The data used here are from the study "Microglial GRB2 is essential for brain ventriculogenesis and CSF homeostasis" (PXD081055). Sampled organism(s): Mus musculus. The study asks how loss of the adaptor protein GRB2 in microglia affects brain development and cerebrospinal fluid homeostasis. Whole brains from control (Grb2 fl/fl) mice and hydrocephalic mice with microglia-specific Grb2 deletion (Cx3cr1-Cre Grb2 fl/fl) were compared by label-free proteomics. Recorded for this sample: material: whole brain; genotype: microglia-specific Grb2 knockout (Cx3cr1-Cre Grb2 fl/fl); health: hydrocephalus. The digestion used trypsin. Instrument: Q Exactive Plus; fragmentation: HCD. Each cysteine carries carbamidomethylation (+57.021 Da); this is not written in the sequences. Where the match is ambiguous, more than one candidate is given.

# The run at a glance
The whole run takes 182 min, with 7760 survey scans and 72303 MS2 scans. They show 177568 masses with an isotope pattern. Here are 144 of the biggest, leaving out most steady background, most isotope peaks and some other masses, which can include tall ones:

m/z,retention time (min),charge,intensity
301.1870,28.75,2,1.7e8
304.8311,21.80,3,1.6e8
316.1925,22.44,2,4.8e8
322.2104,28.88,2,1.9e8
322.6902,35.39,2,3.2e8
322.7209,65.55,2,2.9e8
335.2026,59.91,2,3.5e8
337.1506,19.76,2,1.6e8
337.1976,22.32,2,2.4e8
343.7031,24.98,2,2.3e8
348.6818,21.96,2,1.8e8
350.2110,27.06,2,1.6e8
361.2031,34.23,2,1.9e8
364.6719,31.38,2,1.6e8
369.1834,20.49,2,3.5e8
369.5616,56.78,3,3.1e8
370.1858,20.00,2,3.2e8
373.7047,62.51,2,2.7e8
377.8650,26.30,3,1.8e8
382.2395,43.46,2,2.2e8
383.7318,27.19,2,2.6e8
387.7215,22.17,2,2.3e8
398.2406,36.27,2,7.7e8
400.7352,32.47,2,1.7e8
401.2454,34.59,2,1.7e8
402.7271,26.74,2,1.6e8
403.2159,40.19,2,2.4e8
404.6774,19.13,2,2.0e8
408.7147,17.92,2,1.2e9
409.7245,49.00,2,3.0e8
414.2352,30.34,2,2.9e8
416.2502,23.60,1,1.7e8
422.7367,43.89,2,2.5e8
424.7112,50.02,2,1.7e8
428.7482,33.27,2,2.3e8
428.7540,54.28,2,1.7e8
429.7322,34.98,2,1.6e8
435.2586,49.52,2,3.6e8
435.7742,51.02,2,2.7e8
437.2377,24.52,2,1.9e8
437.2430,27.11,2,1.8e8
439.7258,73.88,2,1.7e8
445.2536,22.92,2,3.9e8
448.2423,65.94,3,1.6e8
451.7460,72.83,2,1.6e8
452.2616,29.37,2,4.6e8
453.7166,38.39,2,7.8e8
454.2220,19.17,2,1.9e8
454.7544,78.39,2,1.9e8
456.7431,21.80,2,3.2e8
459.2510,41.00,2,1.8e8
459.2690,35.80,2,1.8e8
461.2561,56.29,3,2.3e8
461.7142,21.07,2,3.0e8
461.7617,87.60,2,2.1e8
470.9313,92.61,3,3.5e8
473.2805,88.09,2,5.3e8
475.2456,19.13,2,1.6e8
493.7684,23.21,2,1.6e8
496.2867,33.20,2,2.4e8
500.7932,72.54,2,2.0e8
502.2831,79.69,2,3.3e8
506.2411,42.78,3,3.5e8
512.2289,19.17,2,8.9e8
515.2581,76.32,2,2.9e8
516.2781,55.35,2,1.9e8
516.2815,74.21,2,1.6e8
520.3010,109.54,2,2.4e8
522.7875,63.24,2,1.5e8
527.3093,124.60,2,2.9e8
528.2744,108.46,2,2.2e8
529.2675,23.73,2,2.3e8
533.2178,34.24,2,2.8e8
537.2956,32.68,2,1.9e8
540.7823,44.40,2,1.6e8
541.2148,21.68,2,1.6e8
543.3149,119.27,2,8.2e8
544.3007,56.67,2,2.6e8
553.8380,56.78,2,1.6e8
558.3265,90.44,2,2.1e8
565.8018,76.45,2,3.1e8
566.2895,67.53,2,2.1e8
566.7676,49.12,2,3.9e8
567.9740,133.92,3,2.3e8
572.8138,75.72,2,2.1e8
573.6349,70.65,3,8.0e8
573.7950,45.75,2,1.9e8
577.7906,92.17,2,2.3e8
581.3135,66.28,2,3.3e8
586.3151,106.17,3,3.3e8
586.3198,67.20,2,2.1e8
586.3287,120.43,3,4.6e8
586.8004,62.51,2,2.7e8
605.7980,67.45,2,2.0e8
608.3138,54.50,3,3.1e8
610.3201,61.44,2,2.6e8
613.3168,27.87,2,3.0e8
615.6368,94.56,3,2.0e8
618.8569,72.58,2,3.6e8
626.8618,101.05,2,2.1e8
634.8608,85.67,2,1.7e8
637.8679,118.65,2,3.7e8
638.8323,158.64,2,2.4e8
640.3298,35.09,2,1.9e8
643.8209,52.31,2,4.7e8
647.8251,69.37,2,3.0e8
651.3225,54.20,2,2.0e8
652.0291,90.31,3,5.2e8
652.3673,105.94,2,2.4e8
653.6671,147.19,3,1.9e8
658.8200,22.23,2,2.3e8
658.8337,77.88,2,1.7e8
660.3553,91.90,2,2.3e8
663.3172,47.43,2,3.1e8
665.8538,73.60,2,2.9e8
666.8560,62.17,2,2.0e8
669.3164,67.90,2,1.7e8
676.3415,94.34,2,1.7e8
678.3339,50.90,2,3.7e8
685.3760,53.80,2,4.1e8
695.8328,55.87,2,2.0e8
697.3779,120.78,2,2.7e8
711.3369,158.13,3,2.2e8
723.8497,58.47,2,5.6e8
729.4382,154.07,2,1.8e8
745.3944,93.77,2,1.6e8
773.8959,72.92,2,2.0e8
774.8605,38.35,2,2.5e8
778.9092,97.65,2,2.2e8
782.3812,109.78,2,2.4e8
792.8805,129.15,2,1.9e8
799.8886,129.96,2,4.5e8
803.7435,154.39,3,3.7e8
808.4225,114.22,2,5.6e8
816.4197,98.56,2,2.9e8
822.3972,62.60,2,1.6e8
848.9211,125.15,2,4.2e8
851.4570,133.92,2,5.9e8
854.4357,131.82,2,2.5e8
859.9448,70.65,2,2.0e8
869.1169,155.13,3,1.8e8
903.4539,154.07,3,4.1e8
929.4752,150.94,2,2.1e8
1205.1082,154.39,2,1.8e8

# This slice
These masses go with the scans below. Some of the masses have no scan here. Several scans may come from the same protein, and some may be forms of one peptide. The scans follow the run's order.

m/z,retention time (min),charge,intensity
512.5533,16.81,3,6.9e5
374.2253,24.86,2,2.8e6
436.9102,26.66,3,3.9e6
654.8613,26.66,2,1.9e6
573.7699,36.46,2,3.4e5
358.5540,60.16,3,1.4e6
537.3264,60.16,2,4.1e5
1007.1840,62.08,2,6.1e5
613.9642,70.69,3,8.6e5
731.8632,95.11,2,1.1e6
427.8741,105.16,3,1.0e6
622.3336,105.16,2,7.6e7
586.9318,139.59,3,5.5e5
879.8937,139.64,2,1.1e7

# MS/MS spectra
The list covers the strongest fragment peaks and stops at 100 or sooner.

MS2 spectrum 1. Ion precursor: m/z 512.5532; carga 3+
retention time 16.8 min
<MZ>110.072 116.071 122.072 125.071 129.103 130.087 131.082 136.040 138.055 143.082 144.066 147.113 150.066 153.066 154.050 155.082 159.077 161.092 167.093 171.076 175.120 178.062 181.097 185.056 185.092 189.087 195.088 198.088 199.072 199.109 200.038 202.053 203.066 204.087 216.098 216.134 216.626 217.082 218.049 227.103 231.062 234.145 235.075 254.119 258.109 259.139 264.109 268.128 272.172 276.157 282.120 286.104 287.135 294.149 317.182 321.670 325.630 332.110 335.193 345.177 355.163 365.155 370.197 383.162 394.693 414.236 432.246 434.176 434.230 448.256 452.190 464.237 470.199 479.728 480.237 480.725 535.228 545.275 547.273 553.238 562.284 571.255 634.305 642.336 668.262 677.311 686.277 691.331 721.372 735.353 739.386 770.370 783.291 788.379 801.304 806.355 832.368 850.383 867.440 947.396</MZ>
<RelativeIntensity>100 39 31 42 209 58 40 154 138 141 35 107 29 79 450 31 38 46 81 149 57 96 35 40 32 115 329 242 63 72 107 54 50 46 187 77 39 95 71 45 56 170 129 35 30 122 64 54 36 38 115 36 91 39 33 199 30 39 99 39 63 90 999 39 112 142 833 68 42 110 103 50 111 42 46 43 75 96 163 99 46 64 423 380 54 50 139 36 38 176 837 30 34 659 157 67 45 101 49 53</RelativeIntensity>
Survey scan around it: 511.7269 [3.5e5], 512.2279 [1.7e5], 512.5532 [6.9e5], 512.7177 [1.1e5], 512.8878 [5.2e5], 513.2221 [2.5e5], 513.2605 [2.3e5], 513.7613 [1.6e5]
Putative IDs:
- GHSTSTDDTSDPTSK 0.99
From: Carboxypeptidase D (Cpd, O89001)
Assigned peaks: imm H 110.072 | y_1-H2O+ 129.103 | y_1-NH3+ 130.087 | y_1+ 147.113 | a_2+ 167.093 | b_2+ 195.088 | y_2-H2O+ 216.134 | y_4++ 216.626 | y_2+ 234.145 | b_3-H2O+ 264.109 | b_3+ 282.120 | y_3-H2O+ 317.182 | int(TDD) 332.110 | y_3+ 335.193 | b_4-H2O+ 365.155 | y_4-H2O+ 414.236 | y_4+ 432.246 | b_5-H2O+ 452.190 | b_5+ 470.199 | y_5+ 547.273 | b_6-H2O+ 553.238 | y_6+ 634.305 | b_7-H2O+ 668.262 | b_7+ 686.277 | y_7+ 735.353 | b_8-H2O+ 783.291 | b_8+ 801.304 | y_8-H2O+ 832.368 | y_8+ 850.383 | y_9-H2O+ 947.396
Likely interfering peptide: ASGAPPGGQQR, 2+, precursor 513.26. Ions: b_2+ 159.077 | y_1+ 175.120 | b_3+ 216.098 | b_4+ 287.135 | y_6+ 642.336 | y_7+ 739.386 | y_9+ 867.440

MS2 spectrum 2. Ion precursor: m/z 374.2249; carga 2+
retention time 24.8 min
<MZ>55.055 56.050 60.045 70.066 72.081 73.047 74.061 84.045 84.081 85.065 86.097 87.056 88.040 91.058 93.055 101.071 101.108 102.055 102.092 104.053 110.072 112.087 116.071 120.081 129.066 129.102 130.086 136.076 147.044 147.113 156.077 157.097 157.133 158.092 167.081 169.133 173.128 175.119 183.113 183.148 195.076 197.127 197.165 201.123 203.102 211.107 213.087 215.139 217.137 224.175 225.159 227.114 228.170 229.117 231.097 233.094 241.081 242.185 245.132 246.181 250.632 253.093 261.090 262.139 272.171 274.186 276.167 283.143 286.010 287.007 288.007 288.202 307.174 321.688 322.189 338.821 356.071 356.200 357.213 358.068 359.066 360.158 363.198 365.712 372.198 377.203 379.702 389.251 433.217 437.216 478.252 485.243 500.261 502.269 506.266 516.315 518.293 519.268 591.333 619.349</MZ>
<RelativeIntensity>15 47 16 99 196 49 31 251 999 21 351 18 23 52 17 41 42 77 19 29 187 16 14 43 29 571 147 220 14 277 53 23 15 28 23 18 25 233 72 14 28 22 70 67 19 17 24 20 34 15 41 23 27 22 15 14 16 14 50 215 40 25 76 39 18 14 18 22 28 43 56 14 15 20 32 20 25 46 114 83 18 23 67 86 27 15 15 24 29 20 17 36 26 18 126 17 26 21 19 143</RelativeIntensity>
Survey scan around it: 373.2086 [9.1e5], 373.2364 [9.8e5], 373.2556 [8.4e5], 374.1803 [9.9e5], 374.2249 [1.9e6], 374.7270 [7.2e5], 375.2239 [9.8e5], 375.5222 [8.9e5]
Putative IDs:
- SIPFGVK 0.85
- other 0.15
From: Ankyrin and armadillo repeat-containing protein (Ankar, A2RT91)
Assigned peaks: a_1+ 60.045 | imm P 70.066 | imm V 72.081 | imm K-NH3 84.081 | imm L/I 86.097 | imm K 101.108 | imm F 120.081 | y_1-H2O+ 129.102 | y_1-NH3+ 130.086 | y_1+ 147.113 | a_2+ 173.128 | b_2-H2O+ 183.113 | b_2+ 201.123 | y_2-H2O+ 228.170 | y_2+ 246.181 | y_6-NH3++ 322.189 | parent-NH3++ 365.712 | b_5+ 502.269

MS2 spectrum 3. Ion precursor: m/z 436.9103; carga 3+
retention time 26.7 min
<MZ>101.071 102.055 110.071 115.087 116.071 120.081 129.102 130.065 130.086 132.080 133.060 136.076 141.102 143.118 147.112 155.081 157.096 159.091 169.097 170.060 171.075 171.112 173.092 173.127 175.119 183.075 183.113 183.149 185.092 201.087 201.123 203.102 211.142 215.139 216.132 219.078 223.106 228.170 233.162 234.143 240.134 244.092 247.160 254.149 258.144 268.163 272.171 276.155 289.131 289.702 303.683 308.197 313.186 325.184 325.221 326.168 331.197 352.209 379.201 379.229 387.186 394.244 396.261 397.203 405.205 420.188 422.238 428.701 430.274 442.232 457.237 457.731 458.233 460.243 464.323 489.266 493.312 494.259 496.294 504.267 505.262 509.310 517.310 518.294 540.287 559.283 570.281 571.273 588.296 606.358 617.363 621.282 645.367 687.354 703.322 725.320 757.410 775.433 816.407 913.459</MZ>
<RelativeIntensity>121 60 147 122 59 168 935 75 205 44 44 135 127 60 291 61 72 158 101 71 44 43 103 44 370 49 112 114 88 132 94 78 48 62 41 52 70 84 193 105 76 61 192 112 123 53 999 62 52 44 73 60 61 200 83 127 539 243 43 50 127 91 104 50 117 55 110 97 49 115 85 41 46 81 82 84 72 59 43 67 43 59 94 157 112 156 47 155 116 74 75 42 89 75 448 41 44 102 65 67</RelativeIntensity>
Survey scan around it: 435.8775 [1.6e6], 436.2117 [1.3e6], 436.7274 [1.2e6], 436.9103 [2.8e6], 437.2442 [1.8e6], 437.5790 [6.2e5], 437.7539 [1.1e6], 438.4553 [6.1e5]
Putative IDs:
- VKPAPIDQEPSK 0.99
From: Serine--tRNA ligase, cytoplasmic (Sars1, P26638)
Assigned peaks: imm Q 101.071 | imm E 102.055 | y_1-H2O+ 129.102 | y_1-NH3+ 130.086 | y_1+ 147.112 | y_3-H2O++ 157.096 | b_2-NH3+ 211.142 | y_2-H2O+ 216.132 | b_2+ 228.170 | y_2+ 234.143 | b_5++ 247.160 | b_3-NH3+ 308.197 | y_3-H2O+ 313.186 | b_3+ 325.221 | int(PID) 326.168 | y_3+ 331.197 | b_7-H2O++ 352.209 | b_4-NH3+ 379.229 | int(KPAP) 394.244 | b_4+ 396.261 | y_4-H2O+ 442.232 | y_8++ 457.237 | y_4+ 460.243 | b_5+ 493.312 | int(PAPID) 494.259 | y_5-H2O+ 570.281 | y_5-NH3+ 571.273 | y_5+ 588.296 | y_6+ 703.322 | y_7+ 816.407 | y_8+ 913.459

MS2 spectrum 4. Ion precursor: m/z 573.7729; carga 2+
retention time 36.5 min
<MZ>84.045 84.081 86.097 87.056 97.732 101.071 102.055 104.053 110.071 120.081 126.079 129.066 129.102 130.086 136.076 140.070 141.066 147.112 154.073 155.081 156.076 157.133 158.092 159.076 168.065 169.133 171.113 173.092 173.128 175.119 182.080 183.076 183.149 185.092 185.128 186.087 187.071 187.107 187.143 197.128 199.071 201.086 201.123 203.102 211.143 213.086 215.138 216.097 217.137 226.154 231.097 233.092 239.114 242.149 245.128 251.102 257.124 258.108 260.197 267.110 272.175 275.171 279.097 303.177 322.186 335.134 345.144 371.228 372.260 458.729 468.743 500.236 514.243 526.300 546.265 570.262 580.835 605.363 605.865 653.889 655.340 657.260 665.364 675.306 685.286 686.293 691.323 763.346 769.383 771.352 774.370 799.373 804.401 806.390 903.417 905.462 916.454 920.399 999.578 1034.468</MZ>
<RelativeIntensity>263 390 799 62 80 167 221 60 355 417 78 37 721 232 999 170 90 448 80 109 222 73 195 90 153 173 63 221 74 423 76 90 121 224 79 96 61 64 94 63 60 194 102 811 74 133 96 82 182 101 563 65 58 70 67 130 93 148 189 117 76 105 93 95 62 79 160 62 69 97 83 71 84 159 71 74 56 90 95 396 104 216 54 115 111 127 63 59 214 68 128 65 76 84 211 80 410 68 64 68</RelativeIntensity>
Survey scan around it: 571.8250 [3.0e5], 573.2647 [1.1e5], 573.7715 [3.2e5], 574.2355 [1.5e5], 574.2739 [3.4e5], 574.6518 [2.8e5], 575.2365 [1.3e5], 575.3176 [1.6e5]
Putative IDs:
- TEFNEHELK 0.99
From: Visinin-like protein 1 (Vsnl1, P62761)
Assigned peaks: imm E-H2O 84.045 | imm K-NH3 84.081 | imm L/I 86.097 | imm N 87.056 | imm E 102.055 | imm H 110.071 | imm F 120.081 | y_1-H2O+ 129.102 | y_1-NH3+ 130.086 | y_1+ 147.112 | a_2+ 203.102 | b_2-H2O+ 213.086 | b_2+ 231.097 | y_2+ 260.197 | y_3-H2O+ 371.228 | y_7++ 458.729 | y_8-H2O++ 514.243 | y_4+ 526.300 | y_5+ 655.340 | y_6+ 769.383 | y_7+ 916.454

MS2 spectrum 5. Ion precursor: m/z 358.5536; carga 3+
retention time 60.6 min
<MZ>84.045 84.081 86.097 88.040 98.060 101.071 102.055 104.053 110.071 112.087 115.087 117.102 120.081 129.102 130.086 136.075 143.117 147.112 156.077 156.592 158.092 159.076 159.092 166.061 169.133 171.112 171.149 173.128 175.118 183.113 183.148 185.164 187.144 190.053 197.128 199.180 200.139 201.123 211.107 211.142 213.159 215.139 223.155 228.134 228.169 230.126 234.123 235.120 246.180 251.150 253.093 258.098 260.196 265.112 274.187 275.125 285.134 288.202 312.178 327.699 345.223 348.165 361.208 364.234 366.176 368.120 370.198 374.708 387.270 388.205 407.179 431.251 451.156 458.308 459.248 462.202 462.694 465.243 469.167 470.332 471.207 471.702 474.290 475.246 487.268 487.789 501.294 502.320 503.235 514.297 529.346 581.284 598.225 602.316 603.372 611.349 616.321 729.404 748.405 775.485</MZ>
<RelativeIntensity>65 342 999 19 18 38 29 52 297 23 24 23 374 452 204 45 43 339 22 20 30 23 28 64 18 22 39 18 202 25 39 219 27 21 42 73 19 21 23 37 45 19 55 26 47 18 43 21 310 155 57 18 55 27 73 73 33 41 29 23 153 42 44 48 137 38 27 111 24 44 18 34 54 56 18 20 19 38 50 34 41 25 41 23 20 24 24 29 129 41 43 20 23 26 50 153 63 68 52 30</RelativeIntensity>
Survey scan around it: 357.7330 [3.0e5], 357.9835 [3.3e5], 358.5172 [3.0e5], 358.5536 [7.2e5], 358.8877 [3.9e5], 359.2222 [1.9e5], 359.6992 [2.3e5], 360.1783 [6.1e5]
Putative IDs:
- VLLHHLDVK 0.99
From: Neural cell adhesion molecule L1 (L1cam, P11627)
Assigned peaks: imm K-NH3 84.081 | imm L/I 86.097 | imm D 88.040 | imm H 110.071 | y_1-H2O+ 129.102 | y_1-NH3+ 130.086 | y_1+ 147.112 | a_2+ 185.164 | b_2+ 213.159 | y_2-H2O+ 228.169 | y_2+ 246.180 | y_3+ 361.208 | int(LLH) 364.234 | int(HLD) 366.176 | y_6++ 374.708 | int(LHH) 388.205 | y_7++ 431.251 | int(HLDV) 465.243 | y_4+ 474.290 | y_8++ 487.789 | int(LLHH) 501.294 | int(HHLD) 503.235 | y_5+ 611.349 | y_6+ 748.405
Likely interfering peptide: DHDTFLAVR, 3+, precursor 358.52. Ions: y_1+ 175.118 | b_2+ 253.093 | y_2+ 274.187 | y_3+ 345.223 | b_3+ 368.120 | y_4+ 458.308 | b_4+ 469.167

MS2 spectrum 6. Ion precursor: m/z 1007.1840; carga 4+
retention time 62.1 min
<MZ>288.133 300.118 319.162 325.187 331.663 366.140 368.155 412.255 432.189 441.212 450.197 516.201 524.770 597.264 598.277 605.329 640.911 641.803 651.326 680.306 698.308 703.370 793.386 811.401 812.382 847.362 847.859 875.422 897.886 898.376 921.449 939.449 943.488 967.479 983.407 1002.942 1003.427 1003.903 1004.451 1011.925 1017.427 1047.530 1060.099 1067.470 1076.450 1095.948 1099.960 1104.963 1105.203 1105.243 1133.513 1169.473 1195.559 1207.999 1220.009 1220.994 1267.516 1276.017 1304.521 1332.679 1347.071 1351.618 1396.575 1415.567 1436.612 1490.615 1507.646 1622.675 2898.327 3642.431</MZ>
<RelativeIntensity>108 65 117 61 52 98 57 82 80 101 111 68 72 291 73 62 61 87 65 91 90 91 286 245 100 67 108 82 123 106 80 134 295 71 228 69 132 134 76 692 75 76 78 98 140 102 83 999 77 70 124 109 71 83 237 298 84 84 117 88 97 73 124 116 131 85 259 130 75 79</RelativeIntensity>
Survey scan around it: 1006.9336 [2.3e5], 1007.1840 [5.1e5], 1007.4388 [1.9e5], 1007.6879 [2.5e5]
Putative IDs:
- FTGYQTIQQQSSSETEGEGGNTADASSEEEGDRVEDGK as its M+2 isotope 0.99
From: Hepatoma-derived growth factor-related protein 3 (Hdgfl3, Q9JMG7)
Assigned peaks: b_3-H2O+ 288.133 | y_3+ 319.162 | int(TGYQ) 450.197 | b_5+ 597.264 | b_6-H2O+ 680.306 | b_6+ 698.308 | y_6+ 703.370 | b_7-H2O+ 793.386 | b_7+ 811.401 | y_16++ 847.362 | y_16++ isotope 847.859 | y_8+ 875.422 | y_17++ 897.886 | b_8-H2O+ 921.449 | b_8+ 939.449 | y_19++ 983.407 | y_20-H2O++ 1002.942 | y_20-NH3++ 1003.427 | y_9+ 1004.451 | y_20++ 1011.925 | y_21++ 1076.450 | y_22-H2O++ 1095.948 | y_22++ 1104.963 | y_10+ 1133.513 | y_23++ 1169.473 | b_10+ 1195.559 | y_24++ 1220.009 | y_25-NH3++ 1276.017 | b_12-H2O+ 1351.618 | y_13+ 1436.612 | y_14-NH3+ 1490.615 | y_14+ 1507.646 | y_15+ 1622.675

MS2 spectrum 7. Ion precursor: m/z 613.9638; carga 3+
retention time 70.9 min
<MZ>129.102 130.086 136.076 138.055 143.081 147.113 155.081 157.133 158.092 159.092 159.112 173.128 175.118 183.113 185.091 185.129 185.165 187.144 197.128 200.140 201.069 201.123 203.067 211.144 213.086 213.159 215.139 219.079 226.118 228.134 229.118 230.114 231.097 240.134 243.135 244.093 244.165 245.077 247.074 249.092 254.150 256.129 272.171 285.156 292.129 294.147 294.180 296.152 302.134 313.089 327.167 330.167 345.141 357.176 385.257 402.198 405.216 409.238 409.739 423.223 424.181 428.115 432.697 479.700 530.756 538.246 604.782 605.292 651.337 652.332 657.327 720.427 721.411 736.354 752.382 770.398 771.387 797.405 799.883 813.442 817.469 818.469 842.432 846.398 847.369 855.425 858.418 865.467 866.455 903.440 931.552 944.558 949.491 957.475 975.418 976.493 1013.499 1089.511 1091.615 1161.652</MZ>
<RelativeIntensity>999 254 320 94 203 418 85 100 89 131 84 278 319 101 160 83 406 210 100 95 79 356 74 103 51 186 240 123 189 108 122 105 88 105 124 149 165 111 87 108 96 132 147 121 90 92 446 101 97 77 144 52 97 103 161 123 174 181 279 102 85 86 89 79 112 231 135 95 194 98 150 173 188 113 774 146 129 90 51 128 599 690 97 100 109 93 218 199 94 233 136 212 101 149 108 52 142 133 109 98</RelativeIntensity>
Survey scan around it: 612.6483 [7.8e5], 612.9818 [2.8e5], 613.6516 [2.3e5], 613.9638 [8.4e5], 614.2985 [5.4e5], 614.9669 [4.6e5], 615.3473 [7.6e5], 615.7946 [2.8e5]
Putative IDs:
- MDKNKDDQITLDEFK 0.99
From: Visinin-like protein 1 (Vsnl1, P62761)
Assigned peaks: y_1-H2O+ 129.102 | y_1-NH3+ 130.086 | y_1+ 147.113 | a_2+ 219.079 | b_2+ 247.074 | y_2+ 294.180 | int(TLD) 330.167 | int(DQI) 357.176 | y_3-H2O+ 405.216 | y_3+ 423.223 | b_7++ 424.181 | b_8-NH3++ 479.700 | y_4+ 538.246 | y_5+ 651.337 | y_6+ 752.382 | y_13++ 797.405 | y_14-NH3++ 846.398 | b_7+ 847.369 | y_7+ 865.467 | b_8+ 975.418 | y_8-NH3+ 976.493
Likely interfering peptide: AASDIAM(+15.99)TELPPTHPIR, 3+, precursor 612.65. Ions: b_2+ 143.081 | y_1+ 175.118 | b_3+ 230.114 | b_4+ 345.141 | y_3+ 385.257 | y_7+ 817.469

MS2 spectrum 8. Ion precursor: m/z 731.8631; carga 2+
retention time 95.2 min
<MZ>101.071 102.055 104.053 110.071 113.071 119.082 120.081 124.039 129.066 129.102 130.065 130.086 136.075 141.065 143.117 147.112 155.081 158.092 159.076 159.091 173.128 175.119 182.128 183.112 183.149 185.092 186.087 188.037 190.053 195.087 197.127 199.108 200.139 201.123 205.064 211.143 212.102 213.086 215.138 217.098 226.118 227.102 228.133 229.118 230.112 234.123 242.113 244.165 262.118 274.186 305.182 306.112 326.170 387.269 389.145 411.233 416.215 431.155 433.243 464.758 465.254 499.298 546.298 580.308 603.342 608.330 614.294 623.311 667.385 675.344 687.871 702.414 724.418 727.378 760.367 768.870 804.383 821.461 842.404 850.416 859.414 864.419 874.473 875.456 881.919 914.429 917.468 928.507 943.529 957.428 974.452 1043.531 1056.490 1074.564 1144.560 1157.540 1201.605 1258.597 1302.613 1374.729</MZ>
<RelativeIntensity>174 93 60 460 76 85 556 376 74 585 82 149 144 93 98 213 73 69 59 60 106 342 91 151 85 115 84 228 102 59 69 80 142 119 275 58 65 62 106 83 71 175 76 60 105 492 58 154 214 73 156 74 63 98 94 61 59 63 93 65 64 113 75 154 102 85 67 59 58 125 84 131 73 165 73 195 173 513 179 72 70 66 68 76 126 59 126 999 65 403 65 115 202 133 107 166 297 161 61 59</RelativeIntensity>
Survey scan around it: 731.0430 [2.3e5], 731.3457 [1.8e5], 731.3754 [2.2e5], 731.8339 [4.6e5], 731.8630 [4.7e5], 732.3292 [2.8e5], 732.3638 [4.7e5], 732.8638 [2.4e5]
Putative IDs:
- NFGTDPEVTDLVR 0.99
From: Carboxypeptidase D (Cpd, O89001)
Assigned peaks: imm E 102.055 | imm F 120.081 | y_1-NH3+ 158.092 | y_1+ 175.119 | a_2+ 234.123 | b_2+ 262.118 | y_2+ 274.186 | int(PEV) 326.170 | y_3+ 387.269 | y_8++ 464.758 | y_5+ 603.342 | y_6+ 702.414 | y_8+ 928.507 | y_9+ 1043.531 | y_11+ 1201.605

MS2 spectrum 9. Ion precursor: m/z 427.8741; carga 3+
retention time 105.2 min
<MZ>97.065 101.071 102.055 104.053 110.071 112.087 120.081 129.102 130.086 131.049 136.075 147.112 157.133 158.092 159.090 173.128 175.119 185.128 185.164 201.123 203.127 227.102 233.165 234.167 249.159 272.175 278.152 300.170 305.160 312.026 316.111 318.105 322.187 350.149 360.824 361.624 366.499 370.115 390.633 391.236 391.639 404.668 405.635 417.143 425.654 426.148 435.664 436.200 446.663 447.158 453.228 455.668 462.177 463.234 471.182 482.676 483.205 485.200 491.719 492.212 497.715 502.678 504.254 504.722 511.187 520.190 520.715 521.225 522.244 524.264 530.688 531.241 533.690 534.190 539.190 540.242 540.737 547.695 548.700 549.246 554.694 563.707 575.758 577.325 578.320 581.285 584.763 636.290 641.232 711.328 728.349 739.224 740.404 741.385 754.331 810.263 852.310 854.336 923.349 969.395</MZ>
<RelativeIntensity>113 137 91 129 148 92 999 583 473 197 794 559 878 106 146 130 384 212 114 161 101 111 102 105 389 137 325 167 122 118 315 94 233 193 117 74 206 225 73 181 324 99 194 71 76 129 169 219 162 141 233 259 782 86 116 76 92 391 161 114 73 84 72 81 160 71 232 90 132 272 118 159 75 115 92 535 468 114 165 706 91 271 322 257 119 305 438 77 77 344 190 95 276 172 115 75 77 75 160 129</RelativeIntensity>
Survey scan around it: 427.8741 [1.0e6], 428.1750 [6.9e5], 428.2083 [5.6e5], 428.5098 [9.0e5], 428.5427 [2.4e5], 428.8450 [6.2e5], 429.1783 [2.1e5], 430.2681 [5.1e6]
Putative IDs:
- LAPEVMEDLVK, carrying a calcium ion in place of two protons (+37.947 Da) at an undetermined site 0.70
- other 0.30
From: Visinin-like protein 1 (Vsnl1, P62761), if the peptide is right
Assigned peaks: imm E 102.055 | imm M 104.053 | y_1-H2O+ 129.102 | y_1-NH3+ 130.086 | y_1+ 147.112 | a_2+ 157.133 | b_2+ 185.128 | y_9+++ 366.499 | y_7++ 436.200 | y_8-H2O++ 491.719 | y_9-H2O++ 540.242 | y_9-NH3++ 540.737 | y_9++ 549.246 | y_10-H2O++ 575.758 | y_10++ 584.763 | int(PEVME(+37.95)D) 739.224 | b_8+ 923.349

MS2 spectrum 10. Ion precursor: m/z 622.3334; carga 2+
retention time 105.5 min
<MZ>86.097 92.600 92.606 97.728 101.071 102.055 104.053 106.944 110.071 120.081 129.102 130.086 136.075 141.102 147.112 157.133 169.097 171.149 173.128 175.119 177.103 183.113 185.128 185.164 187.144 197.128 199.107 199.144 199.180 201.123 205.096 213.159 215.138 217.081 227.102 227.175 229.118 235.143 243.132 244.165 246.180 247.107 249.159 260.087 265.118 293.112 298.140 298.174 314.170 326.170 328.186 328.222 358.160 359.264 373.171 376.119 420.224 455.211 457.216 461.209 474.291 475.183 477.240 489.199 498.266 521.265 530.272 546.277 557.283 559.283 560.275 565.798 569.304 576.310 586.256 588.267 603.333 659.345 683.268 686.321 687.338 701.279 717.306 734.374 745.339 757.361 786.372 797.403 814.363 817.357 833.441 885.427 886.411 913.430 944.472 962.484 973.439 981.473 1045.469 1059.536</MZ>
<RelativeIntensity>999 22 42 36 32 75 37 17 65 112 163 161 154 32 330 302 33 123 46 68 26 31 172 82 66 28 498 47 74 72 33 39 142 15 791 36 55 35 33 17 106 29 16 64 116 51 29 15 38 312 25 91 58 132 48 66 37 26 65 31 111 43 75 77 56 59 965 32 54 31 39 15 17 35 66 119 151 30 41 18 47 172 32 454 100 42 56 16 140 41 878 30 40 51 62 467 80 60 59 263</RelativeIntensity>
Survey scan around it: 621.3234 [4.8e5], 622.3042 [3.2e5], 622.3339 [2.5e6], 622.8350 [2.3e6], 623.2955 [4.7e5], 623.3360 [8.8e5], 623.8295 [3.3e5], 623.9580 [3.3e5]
Putative IDs:
- LAPEVMEDLVK 0.99
From: Visinin-like protein 1 (Vsnl1, P62761)
Assigned peaks: imm L/I 86.097 | imm E 102.055 | imm M 104.053 | y_1-H2O+ 129.102 | y_1-NH3+ 130.086 | int(AP-CO) 141.102 | y_1+ 147.112 | a_2+ 157.133 | int(AP) 169.097 | b_2+ 185.128 | int(LV-CO) 185.164 | int(PE-CO) 199.107 | int(EV-CO) 201.123 | int(LV) 213.159 | int(PE) 227.102 | int(EV) 229.118 | y_2+ 246.180 | int(APE) 298.140 | int(PEV) 326.170 | int(DLV) 328.186 | int(EDL) 358.160 | y_3+ 359.264 | int(MED) 376.119 | y_4+ 474.291 | int(VMED) 475.183 | int(EVME) 489.199 | y_9-H2O++ 521.265 | y_9++ 530.272 | int(PEVME) 586.256 | y_5+ 603.333 | int(PEVMED) 701.279 | y_6+ 734.374 | y_7+ 833.441 | y_8-H2O+ 944.472 | y_8+ 962.484 | y_9+ 1059.536

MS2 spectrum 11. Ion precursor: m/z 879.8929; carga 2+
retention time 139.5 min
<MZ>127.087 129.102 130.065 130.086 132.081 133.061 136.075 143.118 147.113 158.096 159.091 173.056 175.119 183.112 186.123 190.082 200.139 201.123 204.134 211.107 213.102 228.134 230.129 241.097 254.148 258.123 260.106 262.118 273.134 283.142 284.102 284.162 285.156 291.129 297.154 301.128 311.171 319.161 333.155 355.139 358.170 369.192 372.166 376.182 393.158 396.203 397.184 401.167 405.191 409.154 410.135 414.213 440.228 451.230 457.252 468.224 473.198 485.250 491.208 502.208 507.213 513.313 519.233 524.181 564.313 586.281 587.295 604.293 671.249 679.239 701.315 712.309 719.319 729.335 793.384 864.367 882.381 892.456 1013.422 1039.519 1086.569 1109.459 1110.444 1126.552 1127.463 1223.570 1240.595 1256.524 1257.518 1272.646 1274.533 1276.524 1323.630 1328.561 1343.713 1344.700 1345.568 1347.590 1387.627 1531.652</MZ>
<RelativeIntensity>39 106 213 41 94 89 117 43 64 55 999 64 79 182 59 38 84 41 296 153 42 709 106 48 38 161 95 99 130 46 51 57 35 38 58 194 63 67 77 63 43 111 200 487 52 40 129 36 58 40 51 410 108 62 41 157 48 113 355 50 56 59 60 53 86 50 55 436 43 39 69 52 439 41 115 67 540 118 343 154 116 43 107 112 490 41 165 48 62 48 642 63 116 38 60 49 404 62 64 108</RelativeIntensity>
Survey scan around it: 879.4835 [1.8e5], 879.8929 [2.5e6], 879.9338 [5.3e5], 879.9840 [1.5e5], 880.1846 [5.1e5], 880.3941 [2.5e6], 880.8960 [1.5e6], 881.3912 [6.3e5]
Putative IDs:
- LNWAFNMYDLDGDGK 0.99
From: Visinin-like protein 1 (Vsnl1, P62761)
Assigned peaks: y_1-H2O+ 129.102 | y_1-NH3+ 130.086 | imm Y 136.075 | y_1+ 147.113 | imm W 159.091 | int(DG) 173.056 | y_2-H2O+ 186.123 | a_2+ 200.139 | y_2+ 204.134 | b_2-NH3+ 211.107 | b_2+ 228.134 | int(WA-CO) 230.129 | int(WA) 258.123 | int(FN) 262.118 | int(NW-CO) 273.134 | int(NW) 301.128 | y_3+ 319.161 | int(AFN) 333.155 | y_4-H2O+ 358.170 | int(NWA) 372.166 | y_4+ 376.182 | int(FNM) 393.158 | b_3-H2O+ 396.203 | b_3-NH3+ 397.184 | int(DLDG) 401.167 | int(WAF) 405.191 | int(NMY) 409.154 | int(MYD) 410.135 | b_3+ 414.213 | a_4+ 457.252 | b_4-NH3+ 468.224 | y_5-H2O+ 473.198 | b_4+ 485.250 | y_5+ 491.208 | y_9++ 507.213 | int(NWAF) 519.233 | int(NMYD) 524.181 | y_6-H2O+ 586.281 | y_6+ 604.293 | y_7-H2O+ 701.315 | y_7+ 719.319 | b_6-NH3+ 729.335 | y_8-H2O+ 864.367 | y_8+ 882.381 | y_9+ 1013.422 | y_10-H2O+ 1109.459 | y_10-NH3+ 1110.444 | y_10+ 1127.463 | y_11-H2O+ 1256.524 | y_11-NH3+ 1257.518 | y_11+ 1274.533 | y_12+ 1345.568 | y_13+ 1531.652

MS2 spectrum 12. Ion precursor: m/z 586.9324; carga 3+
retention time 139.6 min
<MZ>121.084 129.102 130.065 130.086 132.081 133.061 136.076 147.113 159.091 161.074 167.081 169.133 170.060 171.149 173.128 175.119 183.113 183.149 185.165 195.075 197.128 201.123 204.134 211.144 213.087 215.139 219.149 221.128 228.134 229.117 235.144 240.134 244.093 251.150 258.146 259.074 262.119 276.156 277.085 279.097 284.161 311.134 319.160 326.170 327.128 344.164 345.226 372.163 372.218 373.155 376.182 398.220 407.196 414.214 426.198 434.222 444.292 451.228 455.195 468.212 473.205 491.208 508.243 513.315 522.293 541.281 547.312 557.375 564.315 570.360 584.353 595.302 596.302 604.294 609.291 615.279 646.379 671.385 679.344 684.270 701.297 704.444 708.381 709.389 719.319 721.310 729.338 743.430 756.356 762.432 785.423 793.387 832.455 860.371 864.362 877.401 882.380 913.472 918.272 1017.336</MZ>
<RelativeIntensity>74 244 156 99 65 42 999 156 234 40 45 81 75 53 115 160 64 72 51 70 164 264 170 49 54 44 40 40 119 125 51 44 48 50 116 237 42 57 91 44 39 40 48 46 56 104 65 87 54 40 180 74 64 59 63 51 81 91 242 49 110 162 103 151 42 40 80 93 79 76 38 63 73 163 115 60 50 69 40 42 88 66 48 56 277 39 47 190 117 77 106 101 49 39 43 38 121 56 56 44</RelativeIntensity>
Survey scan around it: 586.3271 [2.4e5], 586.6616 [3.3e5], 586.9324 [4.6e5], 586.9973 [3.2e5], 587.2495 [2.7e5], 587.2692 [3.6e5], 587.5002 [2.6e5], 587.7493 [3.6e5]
The same neutral mass as scan 11, at another charge and at about the same time. Shared peaks include scan 11's y_1+, y_2+, y_3+, y_4+, y_5+, y_6+, y_7+ and y_8+.
Putative IDs:
- LNWAFNMYDLDGDGK 0.99
From: Visinin-like protein 1 (Vsnl1, P62761)
Assigned peaks: y_1-H2O+ 129.102 | y_1-NH3+ 130.086 | imm Y 136.076 | y_1+ 147.113 | imm W 159.091 | y_2+ 204.134 | b_2+ 228.134 | y_3+ 319.160 | y_4+ 376.182 | b_3+ 414.214 | y_5+ 491.208 | y_6+ 604.294 | y_7+ 719.319 | b_6-NH3+ 729.338 | b_7-NH3+ 860.371 | b_7+ 877.401 | y_8+ 882.380

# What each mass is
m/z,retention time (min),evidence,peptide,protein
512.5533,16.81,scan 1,GHSTSTDDTSDPTSK,Cpd
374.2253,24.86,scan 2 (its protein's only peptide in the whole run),SIPFGVK,Ankar (rests on one peptide)
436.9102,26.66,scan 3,VKPAPIDQEPSK,Sars1
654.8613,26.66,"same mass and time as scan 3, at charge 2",VKPAPIDQEPSK,Sars1
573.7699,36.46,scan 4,TEFNEHELK,Vsnl1
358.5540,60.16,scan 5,VLLHHLDVK,L1cam
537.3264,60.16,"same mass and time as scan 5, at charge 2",VLLHHLDVK,L1cam
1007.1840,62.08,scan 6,FTGYQTIQQQSSSETEGEGGNTADASSEEEGDRVEDGK as its M+2 isotope,Hdgfl3
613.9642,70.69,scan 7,MDKNKDDQITLDEFK,Vsnl1
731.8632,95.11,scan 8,NFGTDPEVTDLVR,Cpd
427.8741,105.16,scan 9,LAPEVMEDLVK with a calcium ion in place of two protons (+37.947 Da) (unlocalised) (uncertain),"Vsnl1, if the peptide is right"
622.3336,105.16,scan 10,LAPEVMEDLVK,Vsnl1
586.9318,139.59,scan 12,LNWAFNMYDLDGDGK,Vsnl1
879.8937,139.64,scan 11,LNWAFNMYDLDGDGK,Vsnl1

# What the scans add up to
- Scans 1 and 8: 2 peptides of Carboxypeptidase D (Cpd, O89001). These scans cover residues 583-595 and 885-899 of its 1377 residues.
- Scans 4, 7, 10, 11 and 12: 4 peptides of Visinin-like protein 1 (Vsnl1, P62761). These scans cover residues 8-18, 20-28, 101-115 and 158-172 of its 191 residues. Scan 9 may belong here too.